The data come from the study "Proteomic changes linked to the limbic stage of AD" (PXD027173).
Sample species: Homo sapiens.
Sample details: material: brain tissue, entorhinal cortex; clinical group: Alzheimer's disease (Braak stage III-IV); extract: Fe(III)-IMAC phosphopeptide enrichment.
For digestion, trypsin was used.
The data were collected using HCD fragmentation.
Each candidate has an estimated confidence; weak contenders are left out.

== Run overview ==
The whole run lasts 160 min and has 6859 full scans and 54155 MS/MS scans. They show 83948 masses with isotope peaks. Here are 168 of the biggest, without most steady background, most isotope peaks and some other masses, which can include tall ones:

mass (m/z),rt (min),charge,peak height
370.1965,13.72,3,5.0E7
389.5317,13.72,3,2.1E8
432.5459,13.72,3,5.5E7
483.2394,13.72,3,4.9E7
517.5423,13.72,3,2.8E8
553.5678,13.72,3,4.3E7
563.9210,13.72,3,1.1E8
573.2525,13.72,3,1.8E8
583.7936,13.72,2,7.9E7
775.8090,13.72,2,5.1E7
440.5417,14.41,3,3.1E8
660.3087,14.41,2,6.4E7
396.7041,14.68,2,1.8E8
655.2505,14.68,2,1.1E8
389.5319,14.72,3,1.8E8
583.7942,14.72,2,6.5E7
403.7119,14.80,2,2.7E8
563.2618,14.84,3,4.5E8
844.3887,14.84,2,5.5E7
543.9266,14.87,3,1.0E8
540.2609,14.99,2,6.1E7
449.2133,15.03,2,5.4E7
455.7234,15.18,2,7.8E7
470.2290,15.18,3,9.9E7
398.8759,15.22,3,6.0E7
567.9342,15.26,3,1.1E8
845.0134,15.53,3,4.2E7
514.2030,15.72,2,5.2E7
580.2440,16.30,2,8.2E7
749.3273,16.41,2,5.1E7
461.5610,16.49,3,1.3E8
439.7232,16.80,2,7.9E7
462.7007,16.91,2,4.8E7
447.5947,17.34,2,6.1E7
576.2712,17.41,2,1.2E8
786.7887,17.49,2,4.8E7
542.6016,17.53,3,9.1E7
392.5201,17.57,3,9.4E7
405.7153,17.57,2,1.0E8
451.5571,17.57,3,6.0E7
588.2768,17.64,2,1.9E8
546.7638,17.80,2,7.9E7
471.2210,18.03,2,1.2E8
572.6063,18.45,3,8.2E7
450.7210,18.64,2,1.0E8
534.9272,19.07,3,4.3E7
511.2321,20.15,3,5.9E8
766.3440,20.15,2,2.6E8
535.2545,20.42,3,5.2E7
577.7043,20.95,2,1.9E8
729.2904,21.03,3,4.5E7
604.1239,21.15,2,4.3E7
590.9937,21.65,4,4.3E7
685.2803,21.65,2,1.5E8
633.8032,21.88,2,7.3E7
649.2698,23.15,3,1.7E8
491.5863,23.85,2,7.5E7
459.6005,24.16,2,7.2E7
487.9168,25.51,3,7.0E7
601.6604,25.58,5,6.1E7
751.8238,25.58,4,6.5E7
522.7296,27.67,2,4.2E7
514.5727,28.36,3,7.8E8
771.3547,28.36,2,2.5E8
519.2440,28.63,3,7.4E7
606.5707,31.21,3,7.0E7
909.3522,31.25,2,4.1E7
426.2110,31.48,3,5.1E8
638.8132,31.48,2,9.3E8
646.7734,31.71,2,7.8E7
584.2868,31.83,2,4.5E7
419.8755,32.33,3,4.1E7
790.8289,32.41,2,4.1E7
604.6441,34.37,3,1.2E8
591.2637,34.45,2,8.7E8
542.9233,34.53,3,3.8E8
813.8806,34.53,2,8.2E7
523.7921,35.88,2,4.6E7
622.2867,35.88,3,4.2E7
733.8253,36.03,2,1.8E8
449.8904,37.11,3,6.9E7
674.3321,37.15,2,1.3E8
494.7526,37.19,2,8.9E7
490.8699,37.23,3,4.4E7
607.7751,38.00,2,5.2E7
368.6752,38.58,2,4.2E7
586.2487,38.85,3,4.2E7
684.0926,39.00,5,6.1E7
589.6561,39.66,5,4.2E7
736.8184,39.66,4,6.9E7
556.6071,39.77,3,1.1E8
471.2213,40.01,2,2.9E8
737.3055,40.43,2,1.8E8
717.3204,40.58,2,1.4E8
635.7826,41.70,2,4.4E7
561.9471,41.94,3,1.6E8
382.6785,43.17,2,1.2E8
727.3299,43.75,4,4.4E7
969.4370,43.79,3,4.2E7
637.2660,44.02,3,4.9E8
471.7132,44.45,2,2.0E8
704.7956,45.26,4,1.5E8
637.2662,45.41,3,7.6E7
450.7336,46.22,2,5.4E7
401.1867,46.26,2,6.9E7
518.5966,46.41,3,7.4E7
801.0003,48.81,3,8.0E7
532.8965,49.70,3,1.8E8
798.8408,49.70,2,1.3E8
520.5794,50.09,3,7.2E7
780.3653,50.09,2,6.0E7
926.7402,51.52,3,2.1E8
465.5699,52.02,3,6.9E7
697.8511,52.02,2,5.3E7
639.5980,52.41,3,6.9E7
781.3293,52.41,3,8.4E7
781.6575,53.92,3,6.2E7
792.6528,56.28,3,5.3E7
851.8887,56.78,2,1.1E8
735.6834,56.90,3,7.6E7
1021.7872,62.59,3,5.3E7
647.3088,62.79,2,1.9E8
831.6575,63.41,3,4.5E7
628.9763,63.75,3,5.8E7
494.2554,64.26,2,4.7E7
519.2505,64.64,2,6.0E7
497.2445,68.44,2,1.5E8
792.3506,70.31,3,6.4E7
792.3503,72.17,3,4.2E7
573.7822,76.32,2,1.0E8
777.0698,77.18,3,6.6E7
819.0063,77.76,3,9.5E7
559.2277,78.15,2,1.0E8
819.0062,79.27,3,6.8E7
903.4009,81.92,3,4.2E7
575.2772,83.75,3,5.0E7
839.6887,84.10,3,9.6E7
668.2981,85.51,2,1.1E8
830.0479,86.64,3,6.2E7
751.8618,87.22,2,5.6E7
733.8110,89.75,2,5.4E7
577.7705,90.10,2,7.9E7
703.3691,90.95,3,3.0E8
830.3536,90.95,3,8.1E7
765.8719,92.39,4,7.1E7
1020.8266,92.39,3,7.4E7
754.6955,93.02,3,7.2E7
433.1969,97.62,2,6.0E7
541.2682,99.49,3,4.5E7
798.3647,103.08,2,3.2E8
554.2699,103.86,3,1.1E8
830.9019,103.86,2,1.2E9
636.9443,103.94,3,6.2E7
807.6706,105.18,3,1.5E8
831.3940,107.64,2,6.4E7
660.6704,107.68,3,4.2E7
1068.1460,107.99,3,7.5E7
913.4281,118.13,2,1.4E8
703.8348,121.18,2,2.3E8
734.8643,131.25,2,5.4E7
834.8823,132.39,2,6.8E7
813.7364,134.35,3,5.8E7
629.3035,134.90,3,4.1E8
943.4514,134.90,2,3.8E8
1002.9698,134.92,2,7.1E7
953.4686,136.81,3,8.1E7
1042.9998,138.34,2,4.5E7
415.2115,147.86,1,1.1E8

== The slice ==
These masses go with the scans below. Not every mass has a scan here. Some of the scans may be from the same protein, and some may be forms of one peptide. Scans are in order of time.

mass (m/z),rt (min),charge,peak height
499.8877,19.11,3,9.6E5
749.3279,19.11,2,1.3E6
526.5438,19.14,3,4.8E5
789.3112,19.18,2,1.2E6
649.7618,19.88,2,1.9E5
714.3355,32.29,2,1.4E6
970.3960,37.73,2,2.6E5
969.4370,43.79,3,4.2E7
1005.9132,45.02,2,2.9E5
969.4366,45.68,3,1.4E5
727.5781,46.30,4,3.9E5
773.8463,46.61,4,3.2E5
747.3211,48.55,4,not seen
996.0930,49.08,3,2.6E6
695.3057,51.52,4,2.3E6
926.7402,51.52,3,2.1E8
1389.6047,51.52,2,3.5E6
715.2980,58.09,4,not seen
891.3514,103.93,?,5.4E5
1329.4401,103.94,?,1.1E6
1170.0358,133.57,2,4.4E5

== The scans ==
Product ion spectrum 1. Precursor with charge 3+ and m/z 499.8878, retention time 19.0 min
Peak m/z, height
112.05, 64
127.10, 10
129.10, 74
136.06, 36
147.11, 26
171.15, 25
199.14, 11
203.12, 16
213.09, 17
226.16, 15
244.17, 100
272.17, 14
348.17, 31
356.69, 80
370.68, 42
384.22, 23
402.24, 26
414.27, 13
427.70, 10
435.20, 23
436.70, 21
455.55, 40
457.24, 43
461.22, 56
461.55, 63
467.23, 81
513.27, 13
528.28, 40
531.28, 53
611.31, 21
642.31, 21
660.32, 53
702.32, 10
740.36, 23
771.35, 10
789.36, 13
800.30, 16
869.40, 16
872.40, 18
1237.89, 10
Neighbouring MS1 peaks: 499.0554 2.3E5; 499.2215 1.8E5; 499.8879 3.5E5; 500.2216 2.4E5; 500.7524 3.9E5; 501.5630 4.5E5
Proposed sequence: KAEGAAT[Phospho]EEEGTPK
Confidence: 99%
Ion assignments:
* 129.10 = y1-18
* 147.11 = y1
* 226.16 = y2-18
* 244.17 = y2
* 370.68 = b8-98^2+
* 384.22 = y4-18
* 402.24 = y4
* 435.20 = b9-98^2+
* 436.70 = y8-98^2+
* 457.24 = b5
* 467.23 = p-98^3+
* 513.27 = y5-18
* 528.28 = b6
* 531.28 = y5
* 611.31 = b7-98
* 642.31 = y6-18
* 660.32 = y6
* 740.36 = b8-98
* 771.35 = y7-18
* 789.36 = y7
* 869.40 = b9-98
* 872.40 = y8-98

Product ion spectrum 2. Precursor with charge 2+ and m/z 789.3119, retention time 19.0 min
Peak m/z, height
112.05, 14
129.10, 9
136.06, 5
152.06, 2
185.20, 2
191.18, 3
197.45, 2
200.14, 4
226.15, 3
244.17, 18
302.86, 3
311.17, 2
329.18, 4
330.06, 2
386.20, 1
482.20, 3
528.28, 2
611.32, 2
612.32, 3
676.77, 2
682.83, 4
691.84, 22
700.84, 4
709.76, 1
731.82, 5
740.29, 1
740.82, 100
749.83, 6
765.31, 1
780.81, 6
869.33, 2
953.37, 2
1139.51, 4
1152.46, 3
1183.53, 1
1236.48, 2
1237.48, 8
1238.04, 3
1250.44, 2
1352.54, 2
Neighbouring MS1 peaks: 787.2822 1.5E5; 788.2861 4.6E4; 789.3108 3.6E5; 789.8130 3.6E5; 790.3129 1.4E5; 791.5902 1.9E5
Against scan 1, this peptide measures about 79.97 Da heavier. Recurring here: scan 1's b6 and y2. Shifted by that mass: that scan's y4 to 482.20, y6 to 740.29, y7 to 869.33.
Proposed sequence: KAEGAAT[Phospho]EEEGT[Phospho]PK
Confidence: 99%
Ion assignments:
* 129.10 = y1-18
* 200.14 = b2
* 226.15 = y2-18
* 244.17 = y2
* 311.17 = b3-18
* 329.18 = b3
* 386.20 = b4
* 482.20 = y4
* 528.28 = b6
* 611.32 = b7-98
* 740.29 = y6
* 869.33 = y7
* 1236.48 = b12-98

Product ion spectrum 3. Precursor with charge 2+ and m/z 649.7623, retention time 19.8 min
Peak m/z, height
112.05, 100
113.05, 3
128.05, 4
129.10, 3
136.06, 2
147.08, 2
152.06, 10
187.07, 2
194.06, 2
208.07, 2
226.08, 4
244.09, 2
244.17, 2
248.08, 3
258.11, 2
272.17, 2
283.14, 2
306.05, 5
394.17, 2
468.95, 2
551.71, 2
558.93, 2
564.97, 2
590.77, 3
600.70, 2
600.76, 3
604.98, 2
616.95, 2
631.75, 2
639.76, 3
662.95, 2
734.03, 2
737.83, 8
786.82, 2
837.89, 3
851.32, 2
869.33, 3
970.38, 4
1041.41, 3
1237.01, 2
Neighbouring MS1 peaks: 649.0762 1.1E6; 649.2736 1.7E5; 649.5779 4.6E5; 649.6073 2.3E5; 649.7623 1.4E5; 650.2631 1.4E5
Proposed sequence: EGAATEEEGT[Phospho]PK
Confidence: 85%
Alternative assignments: anything else, 15%
Ion assignments:
* 129.10 = y1-18
* 187.07 = b2
* 244.17 = y2
* 258.11 = b3
* 851.32 = y7-18
* 869.33 = y7
* 970.38 = y8
* 1041.41 = y9

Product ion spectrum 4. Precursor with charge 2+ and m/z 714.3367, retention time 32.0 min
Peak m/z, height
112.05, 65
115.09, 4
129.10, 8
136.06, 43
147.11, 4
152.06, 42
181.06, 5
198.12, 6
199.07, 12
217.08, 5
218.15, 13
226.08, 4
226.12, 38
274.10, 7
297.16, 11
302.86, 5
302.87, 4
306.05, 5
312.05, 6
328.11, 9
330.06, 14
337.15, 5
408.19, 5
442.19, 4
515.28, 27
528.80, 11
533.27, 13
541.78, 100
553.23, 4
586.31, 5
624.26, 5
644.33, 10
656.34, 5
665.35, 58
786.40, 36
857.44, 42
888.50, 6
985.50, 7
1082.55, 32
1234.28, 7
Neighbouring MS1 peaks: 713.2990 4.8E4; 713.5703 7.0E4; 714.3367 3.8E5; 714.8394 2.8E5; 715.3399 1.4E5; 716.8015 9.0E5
Proposed sequence: ESEPQAAAEPAEAK
Confidence: 99%
Ion assignments:
* 129.10 = y1-18
* 147.11 = y1
* 198.12 = PQ-28 internal
* 199.07 = b2-18
* 217.08 = b2
* 218.15 = y2
* 226.12 = PQ internal
* 297.16 = PQA internal
* 328.11 = b3-18
* 442.19 = SEPQ internal
* 515.28 = y5
* 533.27 = y11-17^2+
* 541.78 = y11^2+
* 553.23 = b5-18
* 624.26 = b6-18
* 644.33 = y6
* 786.40 = y8
* 857.44 = y9
* 985.50 = y10
* 1082.55 = y11

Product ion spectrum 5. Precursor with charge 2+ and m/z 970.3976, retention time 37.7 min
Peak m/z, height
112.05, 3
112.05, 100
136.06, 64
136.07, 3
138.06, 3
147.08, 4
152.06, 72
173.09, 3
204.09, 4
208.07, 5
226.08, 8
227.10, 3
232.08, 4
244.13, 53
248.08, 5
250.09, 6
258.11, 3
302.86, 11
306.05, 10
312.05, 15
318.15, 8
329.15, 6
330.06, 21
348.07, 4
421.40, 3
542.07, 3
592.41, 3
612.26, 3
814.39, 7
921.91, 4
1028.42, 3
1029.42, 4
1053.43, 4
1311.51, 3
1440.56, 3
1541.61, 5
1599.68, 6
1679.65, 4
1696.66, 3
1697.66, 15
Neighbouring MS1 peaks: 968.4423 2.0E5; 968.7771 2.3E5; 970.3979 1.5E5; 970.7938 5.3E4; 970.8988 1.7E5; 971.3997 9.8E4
Proposed sequence: AEGAATEEEGT[Phospho]PKESEPQ
Confidence: 80%
Alternative assignments: AEGAAT[Phospho]EEEGTPKESEPQ, 5%
Ion assignments under the best match:
* 147.08 = y1
* 173.09 = a2
* 227.10 = y2-17
* 244.13 = y2
* 258.11 = b3
* 329.15 = b4
* 612.26 = b7-18
* 814.39 = y7
* 1028.42 = b11-98
* 1029.42 = b11-98 13C
* 1696.66 = b16

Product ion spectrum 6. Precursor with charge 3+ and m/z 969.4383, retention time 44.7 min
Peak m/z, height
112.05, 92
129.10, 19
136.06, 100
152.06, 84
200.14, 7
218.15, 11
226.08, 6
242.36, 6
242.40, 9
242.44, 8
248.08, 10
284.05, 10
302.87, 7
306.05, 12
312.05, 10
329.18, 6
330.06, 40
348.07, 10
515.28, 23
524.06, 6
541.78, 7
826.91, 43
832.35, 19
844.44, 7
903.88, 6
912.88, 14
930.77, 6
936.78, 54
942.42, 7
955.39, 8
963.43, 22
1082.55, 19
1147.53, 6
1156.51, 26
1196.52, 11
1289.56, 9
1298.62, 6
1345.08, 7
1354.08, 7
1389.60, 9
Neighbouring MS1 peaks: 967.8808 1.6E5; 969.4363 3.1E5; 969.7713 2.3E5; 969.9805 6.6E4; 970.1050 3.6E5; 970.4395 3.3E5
Against scan 4, this peptide measures about 1478.63 Da heavier. The peaks in common include scan 4's y2, y5, y11 and y11^2+.
Proposed sequence: KAEGAATEEEGT[Phospho]PKESEPQAAAEPAEAK
Confidence: 55%
Alternative assignments: KAEGAAT[Phospho]EEEGTPKESEPQAAAEPAEAK, 35%
Ion assignments under the best match:
* 129.10 = y1-18
* 200.14 = b2
* 218.15 = y2
* 329.18 = b3
* 515.28 = y5
* 541.78 = y11^2+
* 826.91 = y16^2+
* 903.88 = b17-18^2+
* 912.88 = b17^2+
* 936.78 = p-98^3+
* 963.43 = p-18^3+
* 1082.55 = y11
* 1147.53 = b23-98^2+
* 1156.51 = b12-98
* 1196.52 = b23^2+
* 1289.56 = y25^2+
* 1298.62 = y13
* 1345.08 = b26^2+
* 1354.08 = y26^2+
* 1389.60 = y27^2+

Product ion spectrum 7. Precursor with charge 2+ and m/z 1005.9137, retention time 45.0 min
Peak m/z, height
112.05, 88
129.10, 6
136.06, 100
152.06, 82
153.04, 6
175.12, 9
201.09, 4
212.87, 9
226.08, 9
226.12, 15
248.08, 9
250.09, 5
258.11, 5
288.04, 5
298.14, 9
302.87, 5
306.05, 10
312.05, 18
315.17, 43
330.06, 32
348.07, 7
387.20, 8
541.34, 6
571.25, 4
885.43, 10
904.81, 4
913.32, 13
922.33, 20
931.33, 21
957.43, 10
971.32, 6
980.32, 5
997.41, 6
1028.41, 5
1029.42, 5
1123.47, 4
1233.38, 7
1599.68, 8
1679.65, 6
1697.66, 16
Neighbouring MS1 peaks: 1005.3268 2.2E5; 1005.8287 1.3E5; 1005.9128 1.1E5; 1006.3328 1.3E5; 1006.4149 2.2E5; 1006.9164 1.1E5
Proposed sequence: AEGAATEEEGT[Phospho]PKESEPQA
Confidence: 85%
Alternative assignments: anything else, 15%
Ion assignments:
* 201.09 = b2
* 258.11 = b3
* 298.14 = y3-17
* 315.17 = y3
* 885.43 = y8
* 1028.41 = b11-98
* 1029.42 = b11-98 13C
* 1123.47 = y10

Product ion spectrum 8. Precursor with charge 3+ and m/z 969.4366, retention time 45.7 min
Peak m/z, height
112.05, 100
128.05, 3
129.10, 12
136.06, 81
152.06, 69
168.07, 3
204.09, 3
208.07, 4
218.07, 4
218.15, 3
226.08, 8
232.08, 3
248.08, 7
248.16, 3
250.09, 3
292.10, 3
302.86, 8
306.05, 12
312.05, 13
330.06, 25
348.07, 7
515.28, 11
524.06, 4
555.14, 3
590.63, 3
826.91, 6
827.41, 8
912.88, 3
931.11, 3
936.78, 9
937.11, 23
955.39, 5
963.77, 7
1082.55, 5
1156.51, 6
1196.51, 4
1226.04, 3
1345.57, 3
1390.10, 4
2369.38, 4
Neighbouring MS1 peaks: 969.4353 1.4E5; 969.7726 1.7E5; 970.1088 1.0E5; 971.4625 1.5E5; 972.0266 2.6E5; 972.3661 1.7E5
Proposed sequence: KAEGAATEEEGT[Phospho]PKESEPQAAAEPAEAK
Confidence: 45%
Alternative assignments: KAEGAAT[Phospho]EEEGTPKESEPQAAAEPAEAK, 10%; anything else, 45%
Ion assignments under the best match:
* 129.10 = y1-18
* 218.15 = y2
* 515.28 = y5
* 826.91 = y16^2+
* 827.41 = y16^2+ 13C
* 912.88 = b17^2+
* 936.78 = p-98^3+
* 937.11 = p-98^3+ 13C
* 963.77 = p-17^3+
* 1082.55 = y11
* 1156.51 = b12-98
* 1196.51 = b23^2+
* 1345.57 = y26-17^2+

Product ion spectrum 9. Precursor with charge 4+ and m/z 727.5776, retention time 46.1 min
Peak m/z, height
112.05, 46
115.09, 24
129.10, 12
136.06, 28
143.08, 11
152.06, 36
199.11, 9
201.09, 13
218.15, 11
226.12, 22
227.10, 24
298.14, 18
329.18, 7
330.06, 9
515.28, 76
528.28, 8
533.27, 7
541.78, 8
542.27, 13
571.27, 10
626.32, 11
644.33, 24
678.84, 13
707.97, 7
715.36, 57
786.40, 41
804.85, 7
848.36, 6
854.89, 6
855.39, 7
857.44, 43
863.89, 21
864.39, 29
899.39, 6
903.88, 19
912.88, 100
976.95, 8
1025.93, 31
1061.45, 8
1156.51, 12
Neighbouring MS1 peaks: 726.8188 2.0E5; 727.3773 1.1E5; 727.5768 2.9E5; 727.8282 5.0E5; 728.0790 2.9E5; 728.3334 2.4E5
Proposed sequence: KAEGAATEEEGT[Phospho]PKESEPQAAAEPAEAK at M+1
Confidence: 50%
Alternative assignments: KAEGAAT[Phospho]EEEGTPKESEPQAAAEPAEAK at M+1, 20%; KAEGAATEEEGTPKES[Phospho]EPQ[Deamidated]AAAEPAEAK, 15%
Ion assignments under the best match:
* 115.09 = AA-28 internal
* 129.10 = y1-18
* 143.08 = AA internal
* 199.11 = EP-28 internal
* 201.09 = AE internal
* 218.15 = y2
* 226.12 = PQ internal
* 227.10 = EP internal
* 298.14 = AEP internal
* 329.18 = b3
* 515.28 = y5
* 528.28 = b6
* 533.27 = y11-17^2+
* 541.78 = y11^2+
* 571.27 = PKESE internal
* 626.32 = y6-18
* 644.33 = y6
* 715.36 = y7
* 786.40 = y8
* 804.85 = b15^2+
* 848.36 = b16^2+
* 857.44 = y9
* 863.89 = b17-98^2+
* 864.39 = b17-98^2+ 13C
* 903.88 = b17-18^2+
* 912.88 = b17^2+
* 1156.51 = b12-98

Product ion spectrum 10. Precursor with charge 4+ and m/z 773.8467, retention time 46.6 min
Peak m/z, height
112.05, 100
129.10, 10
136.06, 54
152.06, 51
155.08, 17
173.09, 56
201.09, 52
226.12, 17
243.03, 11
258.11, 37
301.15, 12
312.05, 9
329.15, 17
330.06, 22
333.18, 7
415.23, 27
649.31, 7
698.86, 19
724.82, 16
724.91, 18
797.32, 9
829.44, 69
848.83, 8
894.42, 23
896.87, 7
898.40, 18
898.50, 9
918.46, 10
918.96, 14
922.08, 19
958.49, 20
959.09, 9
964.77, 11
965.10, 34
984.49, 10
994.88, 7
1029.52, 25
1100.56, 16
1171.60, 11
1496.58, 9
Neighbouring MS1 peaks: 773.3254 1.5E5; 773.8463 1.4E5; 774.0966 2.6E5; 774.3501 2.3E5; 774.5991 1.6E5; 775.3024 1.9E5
Proposed sequence: AEGAATEEEGT[Phospho]PKESEPQAAAEPAEAKEGK
Confidence: 55%
Alternative assignments: AEGAATEEEGTPKES[Phospho]EPQAAAEPAEAKEGK, 20%; AEGAAT[Phospho]EEEGTPKESEPQAAAEPAEAKEGK, 15%
Ion assignments under the best match:
* 129.10 = y1-18
* 173.09 = a2
* 201.09 = b2
* 226.12 = PQ internal
* 258.11 = b3
* 301.15 = a4
* 329.15 = b4
* 333.18 = y3
* 415.23 = y8^2+
* 698.86 = y14^2+
* 829.44 = y8
* 848.83 = b16^2+
* 898.40 = y25^3+
* 922.08 = y26^3+
* 958.49 = y9
* 964.77 = y28^3+
* 965.10 = y28^3+ 13C
* 1029.52 = y10
* 1100.56 = y11
* 1171.60 = y12

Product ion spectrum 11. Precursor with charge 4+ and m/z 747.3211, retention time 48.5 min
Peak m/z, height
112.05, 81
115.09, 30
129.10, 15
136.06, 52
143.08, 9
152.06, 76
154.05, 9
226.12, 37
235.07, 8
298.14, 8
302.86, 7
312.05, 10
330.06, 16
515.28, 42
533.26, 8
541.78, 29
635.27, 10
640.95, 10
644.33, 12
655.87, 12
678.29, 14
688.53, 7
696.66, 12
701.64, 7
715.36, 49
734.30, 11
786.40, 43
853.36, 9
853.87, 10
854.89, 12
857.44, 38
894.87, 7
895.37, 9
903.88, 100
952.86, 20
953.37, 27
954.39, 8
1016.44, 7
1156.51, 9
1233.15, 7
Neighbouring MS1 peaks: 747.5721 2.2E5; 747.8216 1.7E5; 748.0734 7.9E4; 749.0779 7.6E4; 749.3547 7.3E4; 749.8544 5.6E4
Proposed sequence: KAEGAATEEEGT[Phospho]PKES[Phospho]EPQAAAEPAEAK
Confidence: 35%
Alternative assignments: KAEGAAT[Phospho]EEEGTPKES[Phospho]EPQAAAEPAEAK, 35%; KAEGAAT[Phospho]EEEGT[Phospho]PKESEPQAAAEPAEAK, 20%
Ion assignments under the best match:
* 115.09 = AA-28 internal
* 129.10 = y1-18
* 143.08 = AA internal
* 226.12 = PQ internal
* 298.14 = AEP internal
* 515.28 = y5
* 533.26 = y11-17^2+
* 541.78 = y11^2+
* 644.33 = y6
* 715.36 = y7
* 734.30 = b20^3+
* 786.40 = y8
* 857.44 = y9
* 903.88 = b17-98^2+
* 952.86 = b17^2+
* 953.37 = b17^2+ 13C
* 1156.51 = b12-98

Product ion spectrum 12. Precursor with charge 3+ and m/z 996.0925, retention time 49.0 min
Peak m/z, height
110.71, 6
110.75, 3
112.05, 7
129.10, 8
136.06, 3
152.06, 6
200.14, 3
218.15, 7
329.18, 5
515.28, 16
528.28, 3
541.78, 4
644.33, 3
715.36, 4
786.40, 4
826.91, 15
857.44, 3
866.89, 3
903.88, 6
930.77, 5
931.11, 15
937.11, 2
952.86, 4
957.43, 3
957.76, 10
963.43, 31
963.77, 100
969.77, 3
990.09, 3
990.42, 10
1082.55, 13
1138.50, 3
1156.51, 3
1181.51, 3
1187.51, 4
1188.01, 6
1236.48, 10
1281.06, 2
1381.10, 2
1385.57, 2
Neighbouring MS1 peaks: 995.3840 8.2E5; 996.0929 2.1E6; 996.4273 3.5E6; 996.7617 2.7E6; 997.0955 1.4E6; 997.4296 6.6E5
Against scan 2, the neutral mass is about 1408.65 Da heavier. The peaks in common include scan 2's b2, b3 and b6.
Proposed sequence: KAEGAATEEEGT[Phospho]PKES[Phospho]EPQAAAEPAEAK
Confidence: 60%
Alternative assignments: KAEGAAT[Phospho]EEEGTPKES[Phospho]EPQAAAEPAEAK, 25%; KAEGAAT[Phospho]EEEGT[Phospho]PKESEPQAAAEPAEAK, 5%
Ion assignments under the best match:
* 129.10 = y1-18
* 200.14 = b2
* 218.15 = y2
* 329.18 = b3
* 515.28 = y5
* 528.28 = b6
* 541.78 = y11^2+
* 644.33 = y6
* 715.36 = y7
* 786.40 = y8
* 857.44 = y9
* 866.89 = y16^2+
* 903.88 = b17-98^2+
* 952.86 = b17^2+
* 963.43 = p-98^3+
* 963.77 = p-98^3+ 13C
* 990.09 = p-18^3+
* 990.42 = p-17^3+
* 1082.55 = y11
* 1156.51 = b12-98
* 1187.51 = b23-98^2+
* 1188.01 = b23-98^2+ 13C
* 1385.57 = y26-17^2+

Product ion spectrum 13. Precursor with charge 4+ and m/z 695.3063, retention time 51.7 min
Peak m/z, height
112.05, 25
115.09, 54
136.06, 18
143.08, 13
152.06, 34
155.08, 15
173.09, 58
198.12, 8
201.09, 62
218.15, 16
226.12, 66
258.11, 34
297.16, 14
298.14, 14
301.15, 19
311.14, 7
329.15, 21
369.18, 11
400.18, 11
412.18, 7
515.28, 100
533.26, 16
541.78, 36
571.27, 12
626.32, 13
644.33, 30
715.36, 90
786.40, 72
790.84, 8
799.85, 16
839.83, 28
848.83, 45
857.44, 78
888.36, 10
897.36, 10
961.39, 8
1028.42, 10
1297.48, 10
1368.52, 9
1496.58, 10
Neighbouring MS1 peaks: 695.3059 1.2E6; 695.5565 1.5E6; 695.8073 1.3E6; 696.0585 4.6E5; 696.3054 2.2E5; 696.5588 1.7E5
Relative to scan 4, this peptide measures about 1350.54 Da heavier. Shared peaks include scan 4's y2, y5, y6, y8, y9 and y11^2+.
Proposed sequence: AEGAATEEEGT[Phospho]PKESEPQAAAEPAEAK
Confidence: 85%
Alternative assignments: AEGAATEEEGTPKES[Phospho]EPQAAAEPAEAK, 10%
Ion assignments under the best match:
* 115.09 = AA-28 internal
* 143.08 = AA internal
* 173.09 = a2
* 198.12 = PQ-28 internal
* 201.09 = b2
* 218.15 = y2
* 226.12 = PQ internal
* 258.11 = b3
* 297.16 = PQA internal
* 298.14 = AEP internal
* 301.15 = a4
* 311.14 = b4-18
* 329.15 = b4
* 369.18 = AAEP internal
* 400.18 = b5
* 515.28 = y5
* 533.26 = y11-17^2+
* 541.78 = y11^2+
* 571.27 = PKESE internal
* 626.32 = y6-18
* 644.33 = y6
* 715.36 = y7
* 786.40 = y8
* 799.85 = b16-98^2+
* 839.83 = b16-18^2+
* 848.83 = b16^2+
* 857.44 = y9
* 888.36 = b9
* 897.36 = b17^2+
* 961.39 = b18^2+
* 1028.42 = b11-98

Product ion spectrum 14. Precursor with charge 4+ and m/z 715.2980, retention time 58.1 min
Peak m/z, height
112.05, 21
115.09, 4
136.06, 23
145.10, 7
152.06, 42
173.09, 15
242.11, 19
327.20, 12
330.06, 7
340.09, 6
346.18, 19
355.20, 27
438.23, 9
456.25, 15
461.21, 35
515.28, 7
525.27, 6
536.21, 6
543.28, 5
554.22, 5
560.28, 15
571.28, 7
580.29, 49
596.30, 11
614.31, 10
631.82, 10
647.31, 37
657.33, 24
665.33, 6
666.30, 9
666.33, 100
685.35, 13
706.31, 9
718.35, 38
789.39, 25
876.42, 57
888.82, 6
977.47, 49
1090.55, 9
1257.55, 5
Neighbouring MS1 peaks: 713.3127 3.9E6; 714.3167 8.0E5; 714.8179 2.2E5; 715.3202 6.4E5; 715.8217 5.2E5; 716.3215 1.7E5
Proposed sequence: AEGAATEEEGT[Phospho]PKES[Phospho]EPQAAAEPAEAK
Confidence: 25%
Alternative assignments: AEGAAT[Phospho]EEEGT[Phospho]PKESEPQAAAEPAEAK, 20%; AEGAAT[Phospho]EEEGTPKES[Phospho]EPQAAAEPAEAK, 10%; anything else, 45%
Ion assignments under the best match:
* 173.09 = a2
* 515.28 = y5
* 888.82 = b16^2+

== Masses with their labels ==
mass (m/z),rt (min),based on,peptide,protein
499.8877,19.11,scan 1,KAEGAAT[Phospho]EEEGTPK,BASP1
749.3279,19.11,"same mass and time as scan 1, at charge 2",KAEGAAT[Phospho]EEEGTPK,BASP1
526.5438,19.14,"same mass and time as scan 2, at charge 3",KAEGAAT[Phospho]EEEGT[Phospho]PK,BASP1
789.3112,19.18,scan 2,KAEGAAT[Phospho]EEEGT[Phospho]PK,BASP1
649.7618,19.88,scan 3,EGAATEEEGT[Phospho]PK,BASP1
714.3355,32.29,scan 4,ESEPQAAAEPAEAK,BASP1
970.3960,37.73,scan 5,AEGAATEEEGT[Phospho]PKESEPQ (site uncertain),BASP1
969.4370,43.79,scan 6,KAEGAATEEEGT[Phospho]PKESEPQAAAEPAEAK (site uncertain),BASP1
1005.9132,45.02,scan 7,AEGAATEEEGT[Phospho]PKESEPQA,BASP1
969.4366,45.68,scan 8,KAEGAATEEEGT[Phospho]PKESEPQAAAEPAEAK (only a guess),"BASP1, if the peptide is right"
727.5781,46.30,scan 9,KAEGAATEEEGT[Phospho]PKESEPQAAAEPAEAK at M+1 (modification uncertain),BASP1
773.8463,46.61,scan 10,AEGAATEEEGT[Phospho]PKESEPQAAAEPAEAKEGK (site uncertain),BASP1
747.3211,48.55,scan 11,KAEGAATEEEGT[Phospho]PKES[Phospho]EPQAAAEPAEAK (site uncertain),BASP1
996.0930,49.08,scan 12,KAEGAATEEEGT[Phospho]PKES[Phospho]EPQAAAEPAEAK (site uncertain),BASP1
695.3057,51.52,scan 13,AEGAATEEEGT[Phospho]PKESEPQAAAEPAEAK (site uncertain),BASP1
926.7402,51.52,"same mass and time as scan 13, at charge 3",AEGAATEEEGT[Phospho]PKESEPQAAAEPAEAK (site uncertain),BASP1
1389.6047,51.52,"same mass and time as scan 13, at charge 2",AEGAATEEEGT[Phospho]PKESEPQAAAEPAEAK (site uncertain),BASP1
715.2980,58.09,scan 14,AEGAATEEEGT[Phospho]PKES[Phospho]EPQAAAEPAEAK (only a guess),"BASP1, if the peptide is right"
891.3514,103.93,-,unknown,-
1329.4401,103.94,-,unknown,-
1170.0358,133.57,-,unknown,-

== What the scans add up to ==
- Scans 1, 2, 3, 4, 5, 6, 7, 9, 10, 11, 12 and 13: 8 peptides of Brain acid soluble protein 1 (BASP1, P80723). These scans cover residues 25-55 of its 227 residues. Scans 8 and 14 may belong here too.